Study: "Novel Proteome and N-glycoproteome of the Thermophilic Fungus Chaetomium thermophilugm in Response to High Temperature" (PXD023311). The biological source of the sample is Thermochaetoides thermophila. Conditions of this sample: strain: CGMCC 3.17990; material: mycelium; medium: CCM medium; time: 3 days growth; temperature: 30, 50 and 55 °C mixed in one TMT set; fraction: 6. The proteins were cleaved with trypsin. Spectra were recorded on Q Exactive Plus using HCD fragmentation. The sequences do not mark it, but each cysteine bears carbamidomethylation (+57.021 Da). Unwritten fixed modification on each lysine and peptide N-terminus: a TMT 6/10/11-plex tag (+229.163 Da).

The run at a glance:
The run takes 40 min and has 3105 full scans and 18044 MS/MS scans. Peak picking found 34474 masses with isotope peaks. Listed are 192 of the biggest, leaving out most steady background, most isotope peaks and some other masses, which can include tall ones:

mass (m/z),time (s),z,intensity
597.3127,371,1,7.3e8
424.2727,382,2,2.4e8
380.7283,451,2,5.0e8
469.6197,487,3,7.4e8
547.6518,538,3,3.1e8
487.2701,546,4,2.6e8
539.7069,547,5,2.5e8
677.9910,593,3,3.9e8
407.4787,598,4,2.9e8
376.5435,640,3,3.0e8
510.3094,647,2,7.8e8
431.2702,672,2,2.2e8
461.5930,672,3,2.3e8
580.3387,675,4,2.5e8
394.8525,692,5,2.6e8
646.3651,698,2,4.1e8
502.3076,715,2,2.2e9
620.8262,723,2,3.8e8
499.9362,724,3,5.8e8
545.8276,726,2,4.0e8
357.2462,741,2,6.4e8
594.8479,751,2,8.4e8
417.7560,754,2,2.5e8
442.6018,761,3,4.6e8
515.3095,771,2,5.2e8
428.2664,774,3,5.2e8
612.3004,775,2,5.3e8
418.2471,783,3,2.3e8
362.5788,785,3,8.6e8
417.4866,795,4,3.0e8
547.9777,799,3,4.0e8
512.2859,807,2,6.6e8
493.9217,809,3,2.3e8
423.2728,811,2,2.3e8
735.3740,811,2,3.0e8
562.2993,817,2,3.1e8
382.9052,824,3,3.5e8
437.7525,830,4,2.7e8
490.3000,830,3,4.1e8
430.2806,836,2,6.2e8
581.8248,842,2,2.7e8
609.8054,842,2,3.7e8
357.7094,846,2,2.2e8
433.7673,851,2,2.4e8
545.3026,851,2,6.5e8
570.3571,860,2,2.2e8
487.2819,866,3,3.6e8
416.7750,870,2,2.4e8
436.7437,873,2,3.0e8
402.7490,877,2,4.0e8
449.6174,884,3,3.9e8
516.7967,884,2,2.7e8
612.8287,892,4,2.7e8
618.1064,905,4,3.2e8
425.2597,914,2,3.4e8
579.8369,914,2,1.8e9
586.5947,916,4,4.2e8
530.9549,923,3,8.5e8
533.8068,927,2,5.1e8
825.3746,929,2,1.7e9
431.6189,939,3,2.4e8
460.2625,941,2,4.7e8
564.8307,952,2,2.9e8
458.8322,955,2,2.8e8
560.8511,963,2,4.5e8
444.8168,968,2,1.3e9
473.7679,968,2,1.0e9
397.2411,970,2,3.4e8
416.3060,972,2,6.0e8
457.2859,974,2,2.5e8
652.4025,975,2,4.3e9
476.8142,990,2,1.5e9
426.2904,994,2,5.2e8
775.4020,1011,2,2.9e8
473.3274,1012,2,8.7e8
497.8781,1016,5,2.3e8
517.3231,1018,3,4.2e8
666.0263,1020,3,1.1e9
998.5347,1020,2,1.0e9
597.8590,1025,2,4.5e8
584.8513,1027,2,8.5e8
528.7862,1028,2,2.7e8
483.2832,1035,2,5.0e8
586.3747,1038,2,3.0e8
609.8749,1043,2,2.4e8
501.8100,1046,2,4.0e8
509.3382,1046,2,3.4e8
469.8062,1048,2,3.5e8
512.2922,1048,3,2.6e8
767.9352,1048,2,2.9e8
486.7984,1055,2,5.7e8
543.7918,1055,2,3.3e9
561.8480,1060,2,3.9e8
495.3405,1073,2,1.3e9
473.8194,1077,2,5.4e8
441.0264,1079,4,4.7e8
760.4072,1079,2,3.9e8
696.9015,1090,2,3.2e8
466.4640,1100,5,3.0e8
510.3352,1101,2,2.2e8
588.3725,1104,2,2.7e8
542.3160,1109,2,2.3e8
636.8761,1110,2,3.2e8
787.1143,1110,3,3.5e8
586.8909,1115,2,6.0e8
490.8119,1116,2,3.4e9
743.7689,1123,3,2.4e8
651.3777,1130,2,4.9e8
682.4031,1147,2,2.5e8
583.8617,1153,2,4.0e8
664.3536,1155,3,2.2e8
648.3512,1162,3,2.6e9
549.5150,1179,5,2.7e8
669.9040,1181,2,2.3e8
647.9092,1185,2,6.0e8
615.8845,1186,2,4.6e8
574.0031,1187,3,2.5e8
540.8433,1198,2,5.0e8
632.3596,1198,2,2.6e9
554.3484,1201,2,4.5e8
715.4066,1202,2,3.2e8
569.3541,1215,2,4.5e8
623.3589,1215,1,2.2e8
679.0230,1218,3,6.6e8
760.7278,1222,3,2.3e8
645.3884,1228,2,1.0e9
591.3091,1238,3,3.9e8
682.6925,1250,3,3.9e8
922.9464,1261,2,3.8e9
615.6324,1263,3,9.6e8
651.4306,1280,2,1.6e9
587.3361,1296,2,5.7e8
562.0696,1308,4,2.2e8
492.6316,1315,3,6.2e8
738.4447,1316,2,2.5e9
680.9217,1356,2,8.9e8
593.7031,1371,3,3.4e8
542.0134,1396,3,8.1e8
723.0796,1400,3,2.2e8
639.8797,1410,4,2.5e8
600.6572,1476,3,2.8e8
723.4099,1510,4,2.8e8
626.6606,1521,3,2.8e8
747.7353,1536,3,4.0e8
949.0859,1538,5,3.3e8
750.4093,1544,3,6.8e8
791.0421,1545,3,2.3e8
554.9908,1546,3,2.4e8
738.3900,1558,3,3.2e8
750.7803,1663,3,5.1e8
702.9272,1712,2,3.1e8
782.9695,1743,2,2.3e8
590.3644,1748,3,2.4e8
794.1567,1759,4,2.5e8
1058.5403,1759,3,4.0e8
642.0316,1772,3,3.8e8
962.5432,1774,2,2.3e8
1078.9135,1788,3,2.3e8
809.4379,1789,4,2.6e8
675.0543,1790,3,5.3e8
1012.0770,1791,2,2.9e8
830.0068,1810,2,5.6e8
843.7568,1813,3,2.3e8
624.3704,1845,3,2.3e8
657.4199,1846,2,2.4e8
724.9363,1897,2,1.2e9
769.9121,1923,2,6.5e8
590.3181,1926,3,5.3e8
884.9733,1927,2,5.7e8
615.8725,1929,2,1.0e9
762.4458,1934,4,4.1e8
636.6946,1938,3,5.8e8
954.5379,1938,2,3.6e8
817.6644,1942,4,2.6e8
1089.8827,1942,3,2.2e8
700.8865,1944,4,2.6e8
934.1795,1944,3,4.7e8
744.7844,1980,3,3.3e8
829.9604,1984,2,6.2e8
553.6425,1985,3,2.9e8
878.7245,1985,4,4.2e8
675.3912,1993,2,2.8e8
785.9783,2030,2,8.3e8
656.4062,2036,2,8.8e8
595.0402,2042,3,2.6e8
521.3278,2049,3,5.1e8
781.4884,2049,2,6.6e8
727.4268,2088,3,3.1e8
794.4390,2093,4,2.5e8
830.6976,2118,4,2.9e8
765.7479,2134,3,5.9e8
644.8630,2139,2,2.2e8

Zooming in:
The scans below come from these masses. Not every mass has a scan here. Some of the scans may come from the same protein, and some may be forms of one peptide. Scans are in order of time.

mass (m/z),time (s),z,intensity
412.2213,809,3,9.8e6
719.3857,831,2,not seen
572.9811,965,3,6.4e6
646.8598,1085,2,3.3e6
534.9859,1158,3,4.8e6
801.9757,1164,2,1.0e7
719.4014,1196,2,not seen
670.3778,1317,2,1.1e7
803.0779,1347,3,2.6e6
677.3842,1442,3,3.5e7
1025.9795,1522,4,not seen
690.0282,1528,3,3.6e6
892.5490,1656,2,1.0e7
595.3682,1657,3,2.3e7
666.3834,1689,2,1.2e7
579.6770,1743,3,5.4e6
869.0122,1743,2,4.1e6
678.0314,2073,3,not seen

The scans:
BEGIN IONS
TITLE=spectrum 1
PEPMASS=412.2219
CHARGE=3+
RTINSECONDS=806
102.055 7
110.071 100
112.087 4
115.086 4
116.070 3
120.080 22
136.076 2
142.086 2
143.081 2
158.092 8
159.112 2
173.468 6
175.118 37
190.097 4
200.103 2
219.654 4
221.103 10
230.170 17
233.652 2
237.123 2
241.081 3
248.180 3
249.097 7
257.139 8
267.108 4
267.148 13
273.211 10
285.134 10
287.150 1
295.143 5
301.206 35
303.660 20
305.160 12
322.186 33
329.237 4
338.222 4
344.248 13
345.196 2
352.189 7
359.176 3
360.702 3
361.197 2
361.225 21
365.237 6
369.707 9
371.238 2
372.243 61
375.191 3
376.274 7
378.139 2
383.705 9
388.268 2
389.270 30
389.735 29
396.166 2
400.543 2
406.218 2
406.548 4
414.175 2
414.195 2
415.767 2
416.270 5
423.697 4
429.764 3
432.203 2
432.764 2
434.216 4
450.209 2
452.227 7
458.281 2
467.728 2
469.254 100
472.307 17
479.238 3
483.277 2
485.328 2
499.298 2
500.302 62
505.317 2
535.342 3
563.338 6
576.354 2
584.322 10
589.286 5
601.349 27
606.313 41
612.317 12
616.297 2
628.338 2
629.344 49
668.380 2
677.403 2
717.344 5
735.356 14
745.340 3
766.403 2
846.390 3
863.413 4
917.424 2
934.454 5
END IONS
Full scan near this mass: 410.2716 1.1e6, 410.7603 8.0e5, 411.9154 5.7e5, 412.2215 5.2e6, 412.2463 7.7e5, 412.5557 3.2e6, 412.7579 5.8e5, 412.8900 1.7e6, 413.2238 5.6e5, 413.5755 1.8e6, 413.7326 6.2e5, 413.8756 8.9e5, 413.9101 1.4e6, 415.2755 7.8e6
Best hit: AAQEHFFR
Probability correct: 0.99
Protein: asparagine--tRNA ligase (CTHT_0017050, G0S2F5, Chaetomium thermophilum)
Annotation:
102.055,immonium E
110.071,immonium H
112.087,immonium R-NH3
120.080,immonium F
158.092,y1-NH3
175.118,y1
200.103,int(AQ)
230.170,intact tag
249.097,int(EH-H2O)
257.139,int(HF-CO)
267.108,int(EH)
273.211,a1
285.134,int(HF)
295.143,y4-NH3²⁺
301.206,b1
303.660,y4²⁺
305.160,y2-NH3
322.186,y2
344.248,a2
359.176,y5-H2O²⁺
372.243,b2
375.191,b5-NH3²⁺
383.705,b5²⁺
396.166,int(EHF-H2O)
406.218,p-H2O³⁺
406.548,p-NH3³⁺
414.175,int(EHF)
423.697,y6-NH3²⁺
432.203,int(HFF)
452.227,y3-NH3
467.728,y7²⁺
469.254,y3
472.307,a3
483.277,b3-NH3
500.302,b3
589.286,y4-NH3
601.349,a4
606.313,y4
612.317,b4-NH3
629.344,b4
717.344,y5-H2O
735.356,y5
766.403,b5
846.390,y6-NH3
863.413,y6
917.424,y7-NH3
934.454,y7

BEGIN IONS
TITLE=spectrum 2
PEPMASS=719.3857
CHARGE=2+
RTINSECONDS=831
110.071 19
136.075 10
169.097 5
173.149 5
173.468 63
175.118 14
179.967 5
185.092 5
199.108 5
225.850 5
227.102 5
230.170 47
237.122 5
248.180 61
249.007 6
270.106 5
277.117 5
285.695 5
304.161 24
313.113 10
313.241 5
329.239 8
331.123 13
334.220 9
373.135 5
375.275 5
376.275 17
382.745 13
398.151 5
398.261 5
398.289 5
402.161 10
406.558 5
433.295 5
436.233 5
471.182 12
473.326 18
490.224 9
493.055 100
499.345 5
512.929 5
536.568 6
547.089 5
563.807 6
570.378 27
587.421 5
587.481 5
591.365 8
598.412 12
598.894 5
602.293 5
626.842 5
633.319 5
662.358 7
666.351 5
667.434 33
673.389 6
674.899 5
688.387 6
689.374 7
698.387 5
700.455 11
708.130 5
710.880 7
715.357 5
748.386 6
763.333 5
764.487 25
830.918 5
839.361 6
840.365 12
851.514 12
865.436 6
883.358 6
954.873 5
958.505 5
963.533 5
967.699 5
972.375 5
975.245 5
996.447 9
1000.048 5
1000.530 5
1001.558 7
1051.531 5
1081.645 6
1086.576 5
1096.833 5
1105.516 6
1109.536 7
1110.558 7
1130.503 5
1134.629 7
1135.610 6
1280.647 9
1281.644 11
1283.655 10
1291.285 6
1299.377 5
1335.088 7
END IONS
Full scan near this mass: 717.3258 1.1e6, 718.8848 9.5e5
Best hit: VLGVPHDADER picked at isotope +1
Probability correct: 0.65
Protein: Tetratricopeptide repeat and J domain-containing co-chaperone DNJ1 (CTHT_0048310, G0SAZ2, Chaetomium thermophilum), if the peptide is right
Annotation:
110.071,immonium H
175.118,y1
230.170,intact tag
304.161,y2
329.239,b1
402.161,y3-NH3
490.224,y4
499.345,b3
598.412,b4
839.361,y7
840.365,y7 13C

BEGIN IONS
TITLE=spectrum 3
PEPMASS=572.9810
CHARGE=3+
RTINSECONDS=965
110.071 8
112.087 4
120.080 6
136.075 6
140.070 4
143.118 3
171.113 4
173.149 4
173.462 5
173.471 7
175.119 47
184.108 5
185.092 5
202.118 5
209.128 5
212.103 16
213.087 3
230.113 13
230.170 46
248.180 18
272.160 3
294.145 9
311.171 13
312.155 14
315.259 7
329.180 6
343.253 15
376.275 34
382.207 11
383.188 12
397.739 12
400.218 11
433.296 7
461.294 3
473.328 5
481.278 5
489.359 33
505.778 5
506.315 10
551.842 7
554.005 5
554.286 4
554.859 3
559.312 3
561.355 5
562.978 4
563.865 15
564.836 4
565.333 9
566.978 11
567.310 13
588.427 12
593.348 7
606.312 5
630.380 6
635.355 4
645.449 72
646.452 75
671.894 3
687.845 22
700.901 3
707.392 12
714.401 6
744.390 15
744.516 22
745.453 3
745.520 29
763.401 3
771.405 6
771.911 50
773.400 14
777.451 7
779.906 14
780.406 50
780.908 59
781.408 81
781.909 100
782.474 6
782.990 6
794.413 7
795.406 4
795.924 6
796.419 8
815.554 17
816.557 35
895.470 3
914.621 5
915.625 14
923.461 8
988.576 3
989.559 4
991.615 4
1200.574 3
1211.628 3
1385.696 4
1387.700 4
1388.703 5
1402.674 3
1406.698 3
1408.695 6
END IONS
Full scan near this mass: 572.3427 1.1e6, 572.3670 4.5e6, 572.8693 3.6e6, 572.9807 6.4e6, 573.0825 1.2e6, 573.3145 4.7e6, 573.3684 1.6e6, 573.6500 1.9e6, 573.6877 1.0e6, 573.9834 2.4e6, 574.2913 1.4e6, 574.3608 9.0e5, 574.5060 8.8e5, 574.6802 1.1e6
Best hit: LYSNSEFKDR
Probability correct: 0.99
Protein: Protein disulfide-isomerase (CTHT_0067360, G0SGS2, Chaetomium thermophilum)
Annotation:
112.087,immonium R-NH3
120.080,immonium F
136.075,immonium Y
175.119,y1
230.170,intact tag
315.259,a1
343.253,b1
397.739,y4²⁺
505.778,y6²⁺
506.315,b2
554.286,y7-NH3²⁺
566.978,p-H2O³⁺
567.310,p-NH3³⁺
593.348,b3
606.312,y8²⁺
630.380,y3-NH3
687.845,y9²⁺
707.392,b4
714.401,b8²⁺
763.401,b9-NH3²⁺
771.911,b9²⁺
777.451,y4-NH3
895.470,a6
923.461,b6
1211.628,y8

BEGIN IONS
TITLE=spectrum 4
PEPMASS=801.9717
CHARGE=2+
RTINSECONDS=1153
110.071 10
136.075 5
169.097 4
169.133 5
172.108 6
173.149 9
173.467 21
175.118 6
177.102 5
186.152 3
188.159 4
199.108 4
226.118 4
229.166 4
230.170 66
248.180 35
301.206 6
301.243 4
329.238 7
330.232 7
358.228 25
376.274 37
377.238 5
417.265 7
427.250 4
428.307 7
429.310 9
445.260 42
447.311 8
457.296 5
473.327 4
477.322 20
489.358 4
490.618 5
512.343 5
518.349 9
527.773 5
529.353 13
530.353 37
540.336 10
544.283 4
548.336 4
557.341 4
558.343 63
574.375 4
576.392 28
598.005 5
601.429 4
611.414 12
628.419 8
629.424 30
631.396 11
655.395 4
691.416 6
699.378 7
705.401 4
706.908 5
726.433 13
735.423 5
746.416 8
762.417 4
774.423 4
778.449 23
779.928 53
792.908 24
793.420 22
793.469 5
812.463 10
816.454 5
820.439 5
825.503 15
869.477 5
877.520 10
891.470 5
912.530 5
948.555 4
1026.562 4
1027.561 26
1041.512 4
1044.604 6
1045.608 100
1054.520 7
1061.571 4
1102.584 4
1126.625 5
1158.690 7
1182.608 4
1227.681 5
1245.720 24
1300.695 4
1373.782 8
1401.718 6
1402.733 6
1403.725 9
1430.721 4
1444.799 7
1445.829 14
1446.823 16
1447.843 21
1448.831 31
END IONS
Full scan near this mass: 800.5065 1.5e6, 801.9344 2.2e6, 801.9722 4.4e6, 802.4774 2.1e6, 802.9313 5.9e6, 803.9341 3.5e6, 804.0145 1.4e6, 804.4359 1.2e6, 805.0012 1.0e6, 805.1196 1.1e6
Best hit: QSLPAVSDVTK
Probability correct: 0.99
Protein: Protein disulfide-isomerase (CTHT_0067360, G0SGS2, Chaetomium thermophilum)
Annotation:
169.097,int(PA)
230.170,intact tag
330.232,a1
358.228,b1
376.274,y1
417.265,a2
427.250,b2-H2O
445.260,b2
477.322,y2
530.353,a3
540.336,b3-H2O
558.343,b3
576.392,y3
655.395,b4
691.416,y4
726.433,b5
778.449,y5
793.469,p-NH3²⁺
825.503,b6
877.520,y6
912.530,b7
948.555,y7
1027.561,b8
1045.608,y8
1126.625,b9
1158.690,y9
1227.681,b10
1245.720,y10

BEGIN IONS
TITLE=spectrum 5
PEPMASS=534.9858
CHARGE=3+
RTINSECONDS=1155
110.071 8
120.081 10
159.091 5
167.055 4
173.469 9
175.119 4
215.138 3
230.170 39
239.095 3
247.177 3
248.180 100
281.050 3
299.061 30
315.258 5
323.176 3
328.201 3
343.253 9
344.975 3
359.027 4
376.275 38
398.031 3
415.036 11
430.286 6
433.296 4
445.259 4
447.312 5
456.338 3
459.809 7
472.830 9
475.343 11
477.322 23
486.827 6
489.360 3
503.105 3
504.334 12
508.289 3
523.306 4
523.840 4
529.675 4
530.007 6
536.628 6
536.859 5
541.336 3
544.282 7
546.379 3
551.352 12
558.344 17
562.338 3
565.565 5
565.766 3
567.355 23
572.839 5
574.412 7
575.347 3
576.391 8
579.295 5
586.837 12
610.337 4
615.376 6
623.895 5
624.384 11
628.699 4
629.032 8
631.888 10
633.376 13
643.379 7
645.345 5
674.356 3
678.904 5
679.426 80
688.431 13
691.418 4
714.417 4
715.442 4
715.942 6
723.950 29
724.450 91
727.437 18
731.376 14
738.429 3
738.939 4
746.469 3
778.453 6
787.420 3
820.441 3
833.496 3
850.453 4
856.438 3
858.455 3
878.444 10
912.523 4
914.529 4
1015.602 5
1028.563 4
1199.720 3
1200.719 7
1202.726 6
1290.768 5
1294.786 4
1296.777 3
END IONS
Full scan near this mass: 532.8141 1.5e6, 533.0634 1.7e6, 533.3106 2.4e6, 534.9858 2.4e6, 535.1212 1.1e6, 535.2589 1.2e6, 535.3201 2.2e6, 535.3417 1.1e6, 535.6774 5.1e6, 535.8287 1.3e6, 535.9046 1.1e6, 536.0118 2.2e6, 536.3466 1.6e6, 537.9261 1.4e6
The same neutral mass as scan 4, in a different charge state and at about the same time. The peaks in common include that scan's b2, b3, y1, y2, y3, y4 and y5.
Best hit: QSLPAVSDVTK
Probability correct: 0.90
Protein: Protein disulfide-isomerase (CTHT_0067360, G0SGS2, Chaetomium thermophilum)
Annotation:
230.170,intact tag
376.275,y1
445.259,b2
477.322,y2
523.306,y8²⁺
558.344,b3
576.391,y3
691.418,y4
778.453,y5

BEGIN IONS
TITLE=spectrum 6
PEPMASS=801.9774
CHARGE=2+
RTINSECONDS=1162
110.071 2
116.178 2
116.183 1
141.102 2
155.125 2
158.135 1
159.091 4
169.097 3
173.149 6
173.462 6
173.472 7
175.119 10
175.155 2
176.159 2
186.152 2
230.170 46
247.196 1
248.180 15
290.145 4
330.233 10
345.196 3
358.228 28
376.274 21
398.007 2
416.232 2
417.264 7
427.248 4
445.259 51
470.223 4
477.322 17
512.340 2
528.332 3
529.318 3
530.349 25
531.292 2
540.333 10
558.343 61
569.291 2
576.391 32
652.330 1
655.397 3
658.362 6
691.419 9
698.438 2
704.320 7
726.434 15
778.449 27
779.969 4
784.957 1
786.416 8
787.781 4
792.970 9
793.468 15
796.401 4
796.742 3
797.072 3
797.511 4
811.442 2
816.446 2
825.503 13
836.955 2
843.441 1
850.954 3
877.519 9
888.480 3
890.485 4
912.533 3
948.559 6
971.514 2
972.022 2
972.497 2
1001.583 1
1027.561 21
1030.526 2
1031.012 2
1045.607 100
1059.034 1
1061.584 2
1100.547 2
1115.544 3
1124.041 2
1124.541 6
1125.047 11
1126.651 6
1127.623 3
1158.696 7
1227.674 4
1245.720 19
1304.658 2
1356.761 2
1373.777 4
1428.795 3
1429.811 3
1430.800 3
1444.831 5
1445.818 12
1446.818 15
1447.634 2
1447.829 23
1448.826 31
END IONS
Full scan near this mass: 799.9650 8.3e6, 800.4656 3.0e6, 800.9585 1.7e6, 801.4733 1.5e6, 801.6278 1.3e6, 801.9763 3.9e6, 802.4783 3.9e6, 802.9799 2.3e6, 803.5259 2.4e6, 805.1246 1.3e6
The same neutral mass as scan 5, at another charge and at about the same time. Recurring here: scan 5's b2, b3, y1, y2, y3, y4 and y5.
Best hit: QSLPAVSDVTK
Probability correct: 0.99
Protein: Protein disulfide-isomerase (CTHT_0067360, G0SGS2, Chaetomium thermophilum)
Annotation:
141.102,int(PA-CO)
169.097,int(PA)
230.170,intact tag
330.233,a1
358.228,b1
376.274,y1
417.264,a2
427.248,b2-H2O
445.259,b2
470.223,int(PAVSD)
477.322,y2
530.349,a3
540.333,b3-H2O
558.343,b3
569.291,int(PAVSDV)
576.391,y3
655.397,b4
691.419,y4
698.438,a5
726.434,b5
778.449,y5
792.970,p-H2O²⁺
793.468,p-NH3²⁺
797.511,a6
825.503,b6
877.519,y6
912.533,b7
948.559,y7
1027.561,b8
1045.607,y8
1158.696,y9
1227.674,b10
1245.720,y10

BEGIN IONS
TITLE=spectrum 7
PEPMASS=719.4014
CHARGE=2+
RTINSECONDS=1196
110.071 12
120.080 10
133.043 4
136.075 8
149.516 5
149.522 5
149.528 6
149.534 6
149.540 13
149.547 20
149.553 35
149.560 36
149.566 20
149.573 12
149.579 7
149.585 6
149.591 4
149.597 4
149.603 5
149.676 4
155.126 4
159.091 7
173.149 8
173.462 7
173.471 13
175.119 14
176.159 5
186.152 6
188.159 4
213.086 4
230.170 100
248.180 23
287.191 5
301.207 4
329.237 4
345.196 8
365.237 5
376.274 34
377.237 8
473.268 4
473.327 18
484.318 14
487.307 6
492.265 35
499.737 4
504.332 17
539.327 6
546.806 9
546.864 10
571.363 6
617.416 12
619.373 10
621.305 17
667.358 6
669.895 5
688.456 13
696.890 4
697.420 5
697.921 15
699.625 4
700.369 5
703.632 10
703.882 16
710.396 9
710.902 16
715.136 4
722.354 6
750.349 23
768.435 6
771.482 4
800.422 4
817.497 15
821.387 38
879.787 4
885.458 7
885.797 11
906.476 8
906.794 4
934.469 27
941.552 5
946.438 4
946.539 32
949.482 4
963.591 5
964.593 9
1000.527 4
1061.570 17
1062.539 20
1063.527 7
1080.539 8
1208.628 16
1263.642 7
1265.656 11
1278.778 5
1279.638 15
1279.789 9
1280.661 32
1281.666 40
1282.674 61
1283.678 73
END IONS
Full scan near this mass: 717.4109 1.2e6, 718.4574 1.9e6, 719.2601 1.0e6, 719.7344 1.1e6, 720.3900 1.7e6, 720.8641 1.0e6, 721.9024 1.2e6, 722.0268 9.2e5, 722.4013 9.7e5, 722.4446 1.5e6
Best hit: FDEEAIQK
Probability correct: 0.99
Protein: Protein disulfide-isomerase (CTHT_0067360, G0SGS2, Chaetomium thermophilum)
Annotation:
120.080,immonium F
230.170,intact tag
376.274,y1
377.237,b1
487.307,y2-NH3
492.265,b2
504.332,y2
617.416,y3
621.305,b3
688.456,y4
710.396,p-H2O²⁺
722.354,a4
750.349,b4
817.497,y5
821.387,b5
906.476,a6
934.469,b6
946.539,y6
1061.570,y7

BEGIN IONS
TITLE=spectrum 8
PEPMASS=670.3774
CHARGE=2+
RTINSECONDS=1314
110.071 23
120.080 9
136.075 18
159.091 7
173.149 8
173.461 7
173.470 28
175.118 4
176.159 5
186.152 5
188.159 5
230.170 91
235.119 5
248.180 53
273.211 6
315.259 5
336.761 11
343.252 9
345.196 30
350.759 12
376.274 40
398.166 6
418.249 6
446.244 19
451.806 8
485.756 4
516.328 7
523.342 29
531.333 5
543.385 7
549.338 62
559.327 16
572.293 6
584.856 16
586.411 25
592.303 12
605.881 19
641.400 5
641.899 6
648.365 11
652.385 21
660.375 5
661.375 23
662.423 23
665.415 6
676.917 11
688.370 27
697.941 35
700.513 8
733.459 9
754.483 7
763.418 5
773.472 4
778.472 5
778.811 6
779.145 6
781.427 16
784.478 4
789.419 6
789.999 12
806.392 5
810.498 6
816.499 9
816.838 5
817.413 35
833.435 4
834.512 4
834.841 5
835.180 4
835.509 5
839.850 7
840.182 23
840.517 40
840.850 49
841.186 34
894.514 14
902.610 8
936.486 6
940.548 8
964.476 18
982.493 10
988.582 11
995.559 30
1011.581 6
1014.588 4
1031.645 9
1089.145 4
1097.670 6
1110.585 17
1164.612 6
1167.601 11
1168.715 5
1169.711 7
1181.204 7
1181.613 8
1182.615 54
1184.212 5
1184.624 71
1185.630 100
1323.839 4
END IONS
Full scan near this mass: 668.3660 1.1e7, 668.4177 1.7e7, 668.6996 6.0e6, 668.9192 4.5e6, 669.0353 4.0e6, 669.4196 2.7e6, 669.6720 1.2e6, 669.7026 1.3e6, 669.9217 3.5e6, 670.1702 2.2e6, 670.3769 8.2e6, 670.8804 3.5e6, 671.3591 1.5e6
Best hit: DTLEEFK
Probability correct: 0.99
Protein: Protein disulfide-isomerase (CTHT_0067360, G0SGS2, Chaetomium thermophilum)
Annotation:
120.080,immonium F
230.170,intact tag
345.196,b1
376.274,y1
418.249,a2
446.244,b2
523.342,y2
531.333,a3
559.327,b3
652.385,y3
660.375,a4
661.375,p-H2O²⁺
688.370,b4
763.418,y4-H2O
781.427,y4
789.419,a5
817.413,b5
894.514,y5
936.486,a6
964.476,b6
995.559,y6

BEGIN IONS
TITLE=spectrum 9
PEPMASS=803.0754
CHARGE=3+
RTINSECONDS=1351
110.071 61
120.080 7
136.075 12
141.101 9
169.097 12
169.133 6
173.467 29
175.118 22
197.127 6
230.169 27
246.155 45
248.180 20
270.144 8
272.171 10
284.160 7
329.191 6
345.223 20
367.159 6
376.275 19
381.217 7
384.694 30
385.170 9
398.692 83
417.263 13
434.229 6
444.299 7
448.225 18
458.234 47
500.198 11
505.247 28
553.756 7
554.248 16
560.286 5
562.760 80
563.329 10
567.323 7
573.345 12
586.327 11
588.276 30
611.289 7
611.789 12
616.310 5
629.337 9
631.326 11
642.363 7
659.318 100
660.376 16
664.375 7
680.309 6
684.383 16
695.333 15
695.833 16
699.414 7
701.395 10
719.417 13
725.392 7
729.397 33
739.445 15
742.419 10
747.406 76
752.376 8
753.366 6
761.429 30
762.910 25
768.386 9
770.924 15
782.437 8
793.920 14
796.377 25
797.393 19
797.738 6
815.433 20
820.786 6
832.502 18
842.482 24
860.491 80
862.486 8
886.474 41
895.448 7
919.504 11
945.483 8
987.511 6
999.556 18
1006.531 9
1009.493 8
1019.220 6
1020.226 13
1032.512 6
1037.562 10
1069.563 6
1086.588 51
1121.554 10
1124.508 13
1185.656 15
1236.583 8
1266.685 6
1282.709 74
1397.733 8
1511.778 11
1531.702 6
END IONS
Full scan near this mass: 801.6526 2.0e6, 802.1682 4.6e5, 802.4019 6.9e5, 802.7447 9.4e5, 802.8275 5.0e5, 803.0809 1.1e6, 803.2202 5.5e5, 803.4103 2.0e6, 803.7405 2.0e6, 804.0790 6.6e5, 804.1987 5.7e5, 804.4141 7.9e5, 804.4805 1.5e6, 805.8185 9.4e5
Best hit: DGGEAHVNDPVSIANLQDAVR picked at isotope +1
Probability correct: 0.99
Protein: Glutamate synthase [NADH] (CTHT_0008270, G0S005, Chaetomium thermophilum)
Annotation:
110.071,immonium H
169.133,int(PV-CO)
175.118,y1
197.127,int(PV)
230.169,intact tag
284.160,int(PVS)
345.223,y3
398.692,b6²⁺
448.225,b7²⁺
505.247,b8²⁺
553.756,b9-H2O²⁺
554.248,b9-NH3²⁺
560.286,a4
562.760,b9²⁺
588.276,b4
611.289,b10²⁺
611.789,b10²⁺ 13C
631.326,a5
659.318,b5
695.333,b12-H2O²⁺
695.833,b12-H2O²⁺ 13C
701.395,y6
768.386,a6
796.377,b6
815.433,y7
886.474,y8
895.448,b7
999.556,y9
1009.493,b8
1069.563,y10-NH3
1086.588,y10
1124.508,b9
1185.656,y11
1282.709,y12
1397.733,y13
1511.778,y14

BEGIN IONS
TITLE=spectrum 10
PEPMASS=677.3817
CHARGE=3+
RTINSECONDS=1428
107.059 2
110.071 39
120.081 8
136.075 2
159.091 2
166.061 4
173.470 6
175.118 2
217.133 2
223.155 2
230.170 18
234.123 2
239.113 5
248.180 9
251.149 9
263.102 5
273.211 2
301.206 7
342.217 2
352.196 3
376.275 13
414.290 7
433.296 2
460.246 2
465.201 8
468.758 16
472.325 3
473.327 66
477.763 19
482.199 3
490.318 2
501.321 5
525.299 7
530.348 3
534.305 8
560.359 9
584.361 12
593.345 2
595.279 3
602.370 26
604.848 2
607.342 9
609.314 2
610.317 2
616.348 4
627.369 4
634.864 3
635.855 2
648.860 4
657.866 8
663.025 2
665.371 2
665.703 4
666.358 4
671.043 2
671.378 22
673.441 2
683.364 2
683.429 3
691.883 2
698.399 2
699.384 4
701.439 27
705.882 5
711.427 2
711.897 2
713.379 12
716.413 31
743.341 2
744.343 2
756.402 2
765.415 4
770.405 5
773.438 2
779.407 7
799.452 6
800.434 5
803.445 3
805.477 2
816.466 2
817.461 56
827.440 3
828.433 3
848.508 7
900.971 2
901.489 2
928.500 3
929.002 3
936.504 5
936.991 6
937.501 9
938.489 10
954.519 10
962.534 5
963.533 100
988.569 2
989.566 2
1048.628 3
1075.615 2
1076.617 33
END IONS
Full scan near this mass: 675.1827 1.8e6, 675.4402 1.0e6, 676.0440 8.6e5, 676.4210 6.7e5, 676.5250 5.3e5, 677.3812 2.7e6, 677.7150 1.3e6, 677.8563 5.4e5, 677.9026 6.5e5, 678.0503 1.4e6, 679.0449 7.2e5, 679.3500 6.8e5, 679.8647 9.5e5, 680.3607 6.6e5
Best hit: AISTVFDIHTNEPK
Probability correct: 0.99
Protein: RNA helicase (CTHT_0002590, G0RZD6, Chaetomium thermophilum)
Annotation:
110.071,immonium H
120.081,immonium F
223.155,int(IH-CO)
230.170,intact tag
239.113,int(HT)
251.149,int(IH)
263.102,int(FD)
273.211,a1
301.206,b1
352.196,int(IHT)
376.275,y1
414.290,b2
468.758,y6-H2O²⁺
473.327,y2
477.763,y6²⁺
482.199,int(HTNE)
501.321,b3
525.299,y7-H2O²⁺
534.305,y7²⁺
584.361,b4-H2O
602.370,b4
607.342,b9²⁺
648.860,b10-H2O²⁺
657.866,b10²⁺
671.378,p-H2O³⁺
673.441,a5
683.429,b5-H2O
698.399,y4-H2O
699.384,y4-NH3
701.439,b5
705.882,b11-H2O²⁺
716.413,y4
756.402,y11-H2O²⁺
765.415,y11²⁺
770.405,b12-H2O²⁺
779.407,b12²⁺
799.452,y5-H2O
800.434,y5-NH3
817.461,y5
848.508,b6
936.504,y6-H2O
937.501,y6-NH3
954.519,y6
963.533,b7
1048.628,a8
1076.617,b8

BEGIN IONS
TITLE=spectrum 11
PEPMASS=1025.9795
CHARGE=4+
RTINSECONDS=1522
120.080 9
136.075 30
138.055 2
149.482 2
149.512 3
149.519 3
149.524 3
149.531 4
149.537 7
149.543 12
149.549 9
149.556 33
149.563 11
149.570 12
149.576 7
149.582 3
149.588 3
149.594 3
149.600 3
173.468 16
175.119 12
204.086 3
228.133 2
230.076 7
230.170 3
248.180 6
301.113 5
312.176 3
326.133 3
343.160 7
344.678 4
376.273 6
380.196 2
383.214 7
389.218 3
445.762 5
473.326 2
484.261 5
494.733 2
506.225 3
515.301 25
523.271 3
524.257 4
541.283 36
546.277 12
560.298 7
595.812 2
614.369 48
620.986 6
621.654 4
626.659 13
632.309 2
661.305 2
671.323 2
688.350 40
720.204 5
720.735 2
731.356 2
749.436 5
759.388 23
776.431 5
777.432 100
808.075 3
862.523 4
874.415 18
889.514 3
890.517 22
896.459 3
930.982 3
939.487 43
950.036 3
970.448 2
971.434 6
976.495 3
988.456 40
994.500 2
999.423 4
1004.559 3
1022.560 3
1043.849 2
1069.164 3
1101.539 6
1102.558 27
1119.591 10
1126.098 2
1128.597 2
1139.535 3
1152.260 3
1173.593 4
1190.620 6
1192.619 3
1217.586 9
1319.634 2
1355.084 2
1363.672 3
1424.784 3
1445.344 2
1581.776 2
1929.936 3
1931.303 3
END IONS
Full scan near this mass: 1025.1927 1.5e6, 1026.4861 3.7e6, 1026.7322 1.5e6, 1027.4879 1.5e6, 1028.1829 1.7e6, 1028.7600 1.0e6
Best hit: unassigned

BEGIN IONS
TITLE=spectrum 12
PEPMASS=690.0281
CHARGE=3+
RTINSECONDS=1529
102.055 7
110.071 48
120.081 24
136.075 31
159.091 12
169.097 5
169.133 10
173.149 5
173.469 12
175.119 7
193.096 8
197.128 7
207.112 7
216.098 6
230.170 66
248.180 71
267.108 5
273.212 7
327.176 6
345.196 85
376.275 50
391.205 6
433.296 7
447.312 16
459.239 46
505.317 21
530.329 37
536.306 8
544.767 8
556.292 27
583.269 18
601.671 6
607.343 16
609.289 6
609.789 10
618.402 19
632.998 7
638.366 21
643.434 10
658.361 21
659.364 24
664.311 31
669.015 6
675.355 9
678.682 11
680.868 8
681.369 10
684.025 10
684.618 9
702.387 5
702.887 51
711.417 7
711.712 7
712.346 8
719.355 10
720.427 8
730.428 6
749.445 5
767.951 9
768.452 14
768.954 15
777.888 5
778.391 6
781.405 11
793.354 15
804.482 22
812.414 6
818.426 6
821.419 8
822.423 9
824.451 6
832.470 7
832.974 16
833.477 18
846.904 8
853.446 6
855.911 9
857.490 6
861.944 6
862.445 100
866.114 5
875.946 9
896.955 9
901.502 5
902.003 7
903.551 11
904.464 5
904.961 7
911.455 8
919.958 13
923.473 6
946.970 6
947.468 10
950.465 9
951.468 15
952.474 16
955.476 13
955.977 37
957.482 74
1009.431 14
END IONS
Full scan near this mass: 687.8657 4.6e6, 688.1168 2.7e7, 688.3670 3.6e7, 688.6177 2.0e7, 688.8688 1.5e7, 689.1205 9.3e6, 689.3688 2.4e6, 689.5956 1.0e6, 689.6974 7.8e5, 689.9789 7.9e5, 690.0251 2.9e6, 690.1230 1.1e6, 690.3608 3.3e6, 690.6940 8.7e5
Best hit: N(deam)GFDETDRVWLEK
Probability correct: 0.99
Protein: GAF domain-containing protein (CTHT_0052430, G0SDN7, Chaetomium thermophilum)
Annotation:
102.055,immonium E
120.081,immonium F
159.091,immonium W
230.170,intact tag
345.196,b1
376.275,y1
505.317,y2
530.329,y6²⁺
556.292,y11³⁺
583.269,b8²⁺
618.402,y3
638.366,y8²⁺
664.311,b4
684.025,p-H2O³⁺
702.887,y9²⁺
793.354,b5
804.482,y4
846.904,b12²⁺
853.446,y12-H2O²⁺
862.445,y12²⁺
903.551,y5
1009.431,b7

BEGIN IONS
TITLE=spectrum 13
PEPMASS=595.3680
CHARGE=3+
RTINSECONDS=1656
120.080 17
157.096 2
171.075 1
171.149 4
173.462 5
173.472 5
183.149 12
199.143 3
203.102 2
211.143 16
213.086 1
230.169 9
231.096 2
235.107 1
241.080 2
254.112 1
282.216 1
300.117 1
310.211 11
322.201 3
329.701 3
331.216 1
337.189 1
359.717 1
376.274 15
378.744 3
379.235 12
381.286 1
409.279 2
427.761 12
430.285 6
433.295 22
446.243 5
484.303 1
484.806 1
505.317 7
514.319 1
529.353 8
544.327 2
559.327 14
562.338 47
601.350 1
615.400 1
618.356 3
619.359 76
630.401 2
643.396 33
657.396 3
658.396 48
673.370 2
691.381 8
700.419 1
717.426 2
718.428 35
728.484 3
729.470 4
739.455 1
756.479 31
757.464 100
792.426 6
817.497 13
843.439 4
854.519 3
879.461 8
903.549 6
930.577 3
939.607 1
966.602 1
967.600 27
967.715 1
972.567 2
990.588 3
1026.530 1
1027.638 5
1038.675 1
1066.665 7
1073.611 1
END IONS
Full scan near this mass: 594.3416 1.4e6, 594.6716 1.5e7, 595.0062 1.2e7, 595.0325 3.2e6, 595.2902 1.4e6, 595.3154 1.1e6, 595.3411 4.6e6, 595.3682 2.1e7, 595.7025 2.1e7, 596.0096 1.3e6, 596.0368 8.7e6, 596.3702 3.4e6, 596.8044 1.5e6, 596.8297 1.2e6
Best hit: SEIVVPIVVGGEK
Probability correct: 0.99
Protein: GAF domain-containing protein (CTHT_0052430, G0SDN7, Chaetomium thermophilum)
Annotation:
157.096,int(VG)
171.149,int(VV-CO)
183.149,int(PI-CO)
199.143,int(VV)
211.143,int(PI)
230.169,intact tag
310.211,int(VPI)
359.717,y5²⁺
376.274,y1
409.279,int(IVVP)
446.243,b2
505.317,y2
514.319,y8²⁺
544.327,y3-H2O
559.327,b3
562.338,y3
601.350,y4-H2O
619.359,y4
630.401,a4
658.396,b4
700.419,y5-H2O
718.428,y5
729.470,a5
739.455,b5-H2O
757.464,b5
817.497,y6
854.519,b6
930.577,y7
939.607,a7
967.600,b7
1027.638,y8
1038.675,a8
1066.665,b8
Apparently also in the isolation window: TVVNLFSTEEGK (3+), giving b2 430.285, y2 433.295, b3 529.353, b4 643.396, y4 691.381, b5 756.479, y5 792.426, y6 879.461, b6 903.549, y7 1026.530

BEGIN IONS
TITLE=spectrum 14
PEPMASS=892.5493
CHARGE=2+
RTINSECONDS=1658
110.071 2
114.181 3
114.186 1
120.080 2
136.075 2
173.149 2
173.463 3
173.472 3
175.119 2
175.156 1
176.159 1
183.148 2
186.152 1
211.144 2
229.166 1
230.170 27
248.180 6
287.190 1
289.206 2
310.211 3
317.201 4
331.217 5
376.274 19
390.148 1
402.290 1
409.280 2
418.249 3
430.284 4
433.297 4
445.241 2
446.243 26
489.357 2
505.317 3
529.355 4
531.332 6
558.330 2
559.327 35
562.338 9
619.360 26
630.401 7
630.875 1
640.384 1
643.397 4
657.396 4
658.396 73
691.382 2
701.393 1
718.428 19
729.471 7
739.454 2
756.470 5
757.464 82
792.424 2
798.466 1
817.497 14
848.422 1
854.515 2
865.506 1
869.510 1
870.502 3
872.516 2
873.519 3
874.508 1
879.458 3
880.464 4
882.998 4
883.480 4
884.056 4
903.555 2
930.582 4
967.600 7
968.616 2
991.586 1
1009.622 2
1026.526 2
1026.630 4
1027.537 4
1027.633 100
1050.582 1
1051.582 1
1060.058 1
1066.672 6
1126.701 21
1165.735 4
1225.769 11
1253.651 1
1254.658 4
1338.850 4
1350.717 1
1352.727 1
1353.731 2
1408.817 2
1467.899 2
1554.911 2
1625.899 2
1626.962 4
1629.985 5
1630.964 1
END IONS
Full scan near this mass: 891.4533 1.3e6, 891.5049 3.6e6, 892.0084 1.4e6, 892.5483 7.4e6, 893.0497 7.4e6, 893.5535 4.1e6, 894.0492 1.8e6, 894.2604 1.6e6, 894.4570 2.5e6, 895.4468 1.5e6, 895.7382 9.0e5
Same neutral mass as scan 13, at another charge and at about the same time. The peaks in common include scan 13's y1, y2, y3, y4, y5, y6, y7 and y8.
Best hit: SEIVVPIVVGGEK
Probability correct: 0.99
Protein: GAF domain-containing protein (CTHT_0052430, G0SDN7, Chaetomium thermophilum)
Annotation:
183.148,int(PI-CO)
211.144,int(PI)
230.170,intact tag
289.206,a1
310.211,int(VPI)
317.201,b1
376.274,y1
409.280,int(IVVP)
418.249,a2
446.243,b2
505.317,y2
531.332,a3
559.327,b3
562.338,y3
619.360,y4
630.401,a4
640.384,b4-H2O
658.396,b4
718.428,y5
729.471,a5
739.454,b5-H2O
757.464,b5
817.497,y6
854.515,b6
930.582,y7
967.600,b7
1009.622,y8-H2O
1027.633,y8
1066.672,b8
1126.701,y9
1165.735,b9
1225.769,y10
1338.850,y11
1408.817,b12
1467.899,y12
Apparently also in the isolation window: TVVNLFSTEEGK (2+), giving b2 430.284, y2 433.297, b3 529.355, b4 643.397, y4 691.382, y5 792.424, y6 879.458, y7 1026.526, y9 1253.651, y10 1352.727

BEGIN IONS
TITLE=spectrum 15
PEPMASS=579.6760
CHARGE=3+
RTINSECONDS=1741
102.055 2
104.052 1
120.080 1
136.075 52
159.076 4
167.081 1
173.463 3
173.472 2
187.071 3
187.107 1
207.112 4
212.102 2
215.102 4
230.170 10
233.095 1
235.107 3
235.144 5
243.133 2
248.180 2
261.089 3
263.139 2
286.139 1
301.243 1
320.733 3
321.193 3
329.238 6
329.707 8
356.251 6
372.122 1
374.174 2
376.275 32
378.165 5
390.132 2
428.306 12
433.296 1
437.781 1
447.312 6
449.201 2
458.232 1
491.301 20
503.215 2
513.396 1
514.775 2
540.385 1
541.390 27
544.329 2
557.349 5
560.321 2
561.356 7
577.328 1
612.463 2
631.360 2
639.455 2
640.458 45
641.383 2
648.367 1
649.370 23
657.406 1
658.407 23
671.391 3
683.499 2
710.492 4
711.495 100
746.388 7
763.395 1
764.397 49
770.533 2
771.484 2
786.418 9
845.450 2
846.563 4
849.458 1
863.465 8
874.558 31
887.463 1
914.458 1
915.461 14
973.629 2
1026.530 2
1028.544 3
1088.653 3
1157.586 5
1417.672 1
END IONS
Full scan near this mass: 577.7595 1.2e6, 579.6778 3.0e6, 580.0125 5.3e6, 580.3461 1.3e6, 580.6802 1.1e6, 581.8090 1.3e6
Best hit: VVLVAYVDASDK
Probability correct: 0.99
Protein: Protein disulfide-isomerase (CTHT_0067360, G0SGS2, Chaetomium thermophilum)
Annotation:
136.075,immonium Y
159.076,int(AS)
187.071,int(DA)
187.107,int(VD-CO)
207.112,int(AY-CO)
215.102,int(VD)
230.170,intact tag
235.107,int(AY)
235.144,int(YV-CO)
263.139,int(YV)
286.139,int(VDA)
301.243,a1
329.238,b1
376.275,y1
378.165,int(YVD)
428.306,b2
449.201,int(AYVD)
491.301,y2
513.396,a3
541.390,b3
560.321,y3-H2O
612.463,a4
631.360,y4-H2O
640.458,b4
649.370,y4
683.499,a5
711.495,b5
746.388,y5-H2O
764.397,y5
845.450,y6-H2O
846.563,a6
863.465,y6
874.558,b6
973.629,b7
1026.530,y7
1088.653,b8

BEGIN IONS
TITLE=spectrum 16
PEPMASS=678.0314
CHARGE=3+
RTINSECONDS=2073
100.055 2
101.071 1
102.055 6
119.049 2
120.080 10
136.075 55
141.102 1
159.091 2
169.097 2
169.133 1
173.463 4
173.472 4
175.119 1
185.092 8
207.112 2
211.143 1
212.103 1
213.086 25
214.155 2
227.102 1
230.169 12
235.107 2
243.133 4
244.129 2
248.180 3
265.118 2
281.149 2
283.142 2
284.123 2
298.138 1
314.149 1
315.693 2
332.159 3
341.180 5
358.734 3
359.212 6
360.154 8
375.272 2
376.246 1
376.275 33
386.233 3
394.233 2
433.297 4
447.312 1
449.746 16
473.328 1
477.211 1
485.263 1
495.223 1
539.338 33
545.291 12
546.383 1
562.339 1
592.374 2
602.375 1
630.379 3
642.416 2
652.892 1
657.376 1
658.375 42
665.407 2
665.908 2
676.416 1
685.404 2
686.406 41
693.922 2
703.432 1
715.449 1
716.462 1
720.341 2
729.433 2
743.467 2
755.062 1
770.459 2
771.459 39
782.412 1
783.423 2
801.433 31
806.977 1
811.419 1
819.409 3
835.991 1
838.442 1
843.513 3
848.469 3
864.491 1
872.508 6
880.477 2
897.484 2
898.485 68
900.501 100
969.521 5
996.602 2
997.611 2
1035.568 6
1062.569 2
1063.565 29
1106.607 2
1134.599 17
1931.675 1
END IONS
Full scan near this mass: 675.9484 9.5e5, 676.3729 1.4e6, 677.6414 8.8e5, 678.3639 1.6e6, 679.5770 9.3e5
Best hit: EWLLEYAPDFYK
Probability correct: 0.99
Protein: RNA helicase (CTHT_0002590, G0RZD6, Chaetomium thermophilum)
Annotation:
102.055,immonium E
120.080,immonium F
136.075,immonium Y
141.102,int(AP-CO)
159.091,immonium W
169.097,int(AP)
185.092,int(PD-CO)
207.112,int(YA-CO)
213.086,int(PD)
230.169,intact tag
235.107,int(YA)
243.133,int(LE)
284.123,int(APD)
332.159,int(YAP)
359.212,b1
360.154,int(PDF)
376.275,y1
449.746,y5²⁺
485.263,y6²⁺
539.338,y2
545.291,b2
630.379,a3
658.375,b3
686.406,y3
743.467,a4
771.459,b4
783.423,y4-H2O
801.433,y4
872.508,a5
880.477,y5-H2O
898.485,y5
900.501,b5
969.521,y6
1035.568,a6
1063.565,b6
1106.607,a7
1134.599,b7

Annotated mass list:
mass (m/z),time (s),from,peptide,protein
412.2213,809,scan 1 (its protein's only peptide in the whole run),AAQEHFFR,asparagine--tRNA ligase (G0S2F5) (rests on one peptide)
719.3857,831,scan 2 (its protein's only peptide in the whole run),VLGVPHDADER picked at isotope +1 (uncertain),"Tetratricopeptide repeat and J domain-containing co-chaperone DNJ1 (G0SAZ2), if the peptide is right (rests on one peptide)"
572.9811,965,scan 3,LYSNSEFKDR,Protein disulfide-isomerase (G0SGS2)
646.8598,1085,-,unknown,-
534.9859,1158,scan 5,QSLPAVSDVTK,Protein disulfide-isomerase (G0SGS2)
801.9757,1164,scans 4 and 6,QSLPAVSDVTK,Protein disulfide-isomerase (G0SGS2)
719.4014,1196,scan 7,FDEEAIQK,Protein disulfide-isomerase (G0SGS2)
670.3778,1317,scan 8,DTLEEFK,Protein disulfide-isomerase (G0SGS2)
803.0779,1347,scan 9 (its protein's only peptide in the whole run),DGGEAHVNDPVSIANLQDAVR picked at isotope +1,Glutamate synthase [NADH] (G0S005) (rests on one peptide)
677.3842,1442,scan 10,AISTVFDIHTNEPK,RNA helicase (G0RZD6)
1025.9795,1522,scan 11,unknown,-
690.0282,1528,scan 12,N(deam)GFDETDRVWLEK,GAF domain-containing protein (G0SDN7)
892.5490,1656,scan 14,SEIVVPIVVGGEK,GAF domain-containing protein (G0SDN7)
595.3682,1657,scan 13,SEIVVPIVVGGEK,GAF domain-containing protein (G0SDN7)
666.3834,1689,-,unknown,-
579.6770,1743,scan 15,VVLVAYVDASDK,Protein disulfide-isomerase (G0SGS2)
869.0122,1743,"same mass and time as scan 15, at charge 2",VVLVAYVDASDK,Protein disulfide-isomerase (G0SGS2)
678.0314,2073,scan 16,EWLLEYAPDFYK,RNA helicase (G0RZD6)

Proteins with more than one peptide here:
- Scans 3, 4, 5, 6, 7, 8 and 15: 5 peptides of Protein disulfide-isomerase (CTHT_0067360, G0SGS2, Chaetomium thermophilum). These scans cover residues 125-142, 147-158, 213-220 and 401-410 of its 519 residues.
- Scans 10 and 16: 2 peptides of RNA helicase (CTHT_0002590, G0RZD6, Chaetomium thermophilum). These scans cover residues 235-248 and 659-670 of its 672 residues.
- Scans 12, 13 and 14: 2 peptides of GAF domain-containing protein (CTHT_0052430, G0SDN7, Chaetomium thermophilum). These scans cover residues 139-151 and 166-178 of its 191 residues.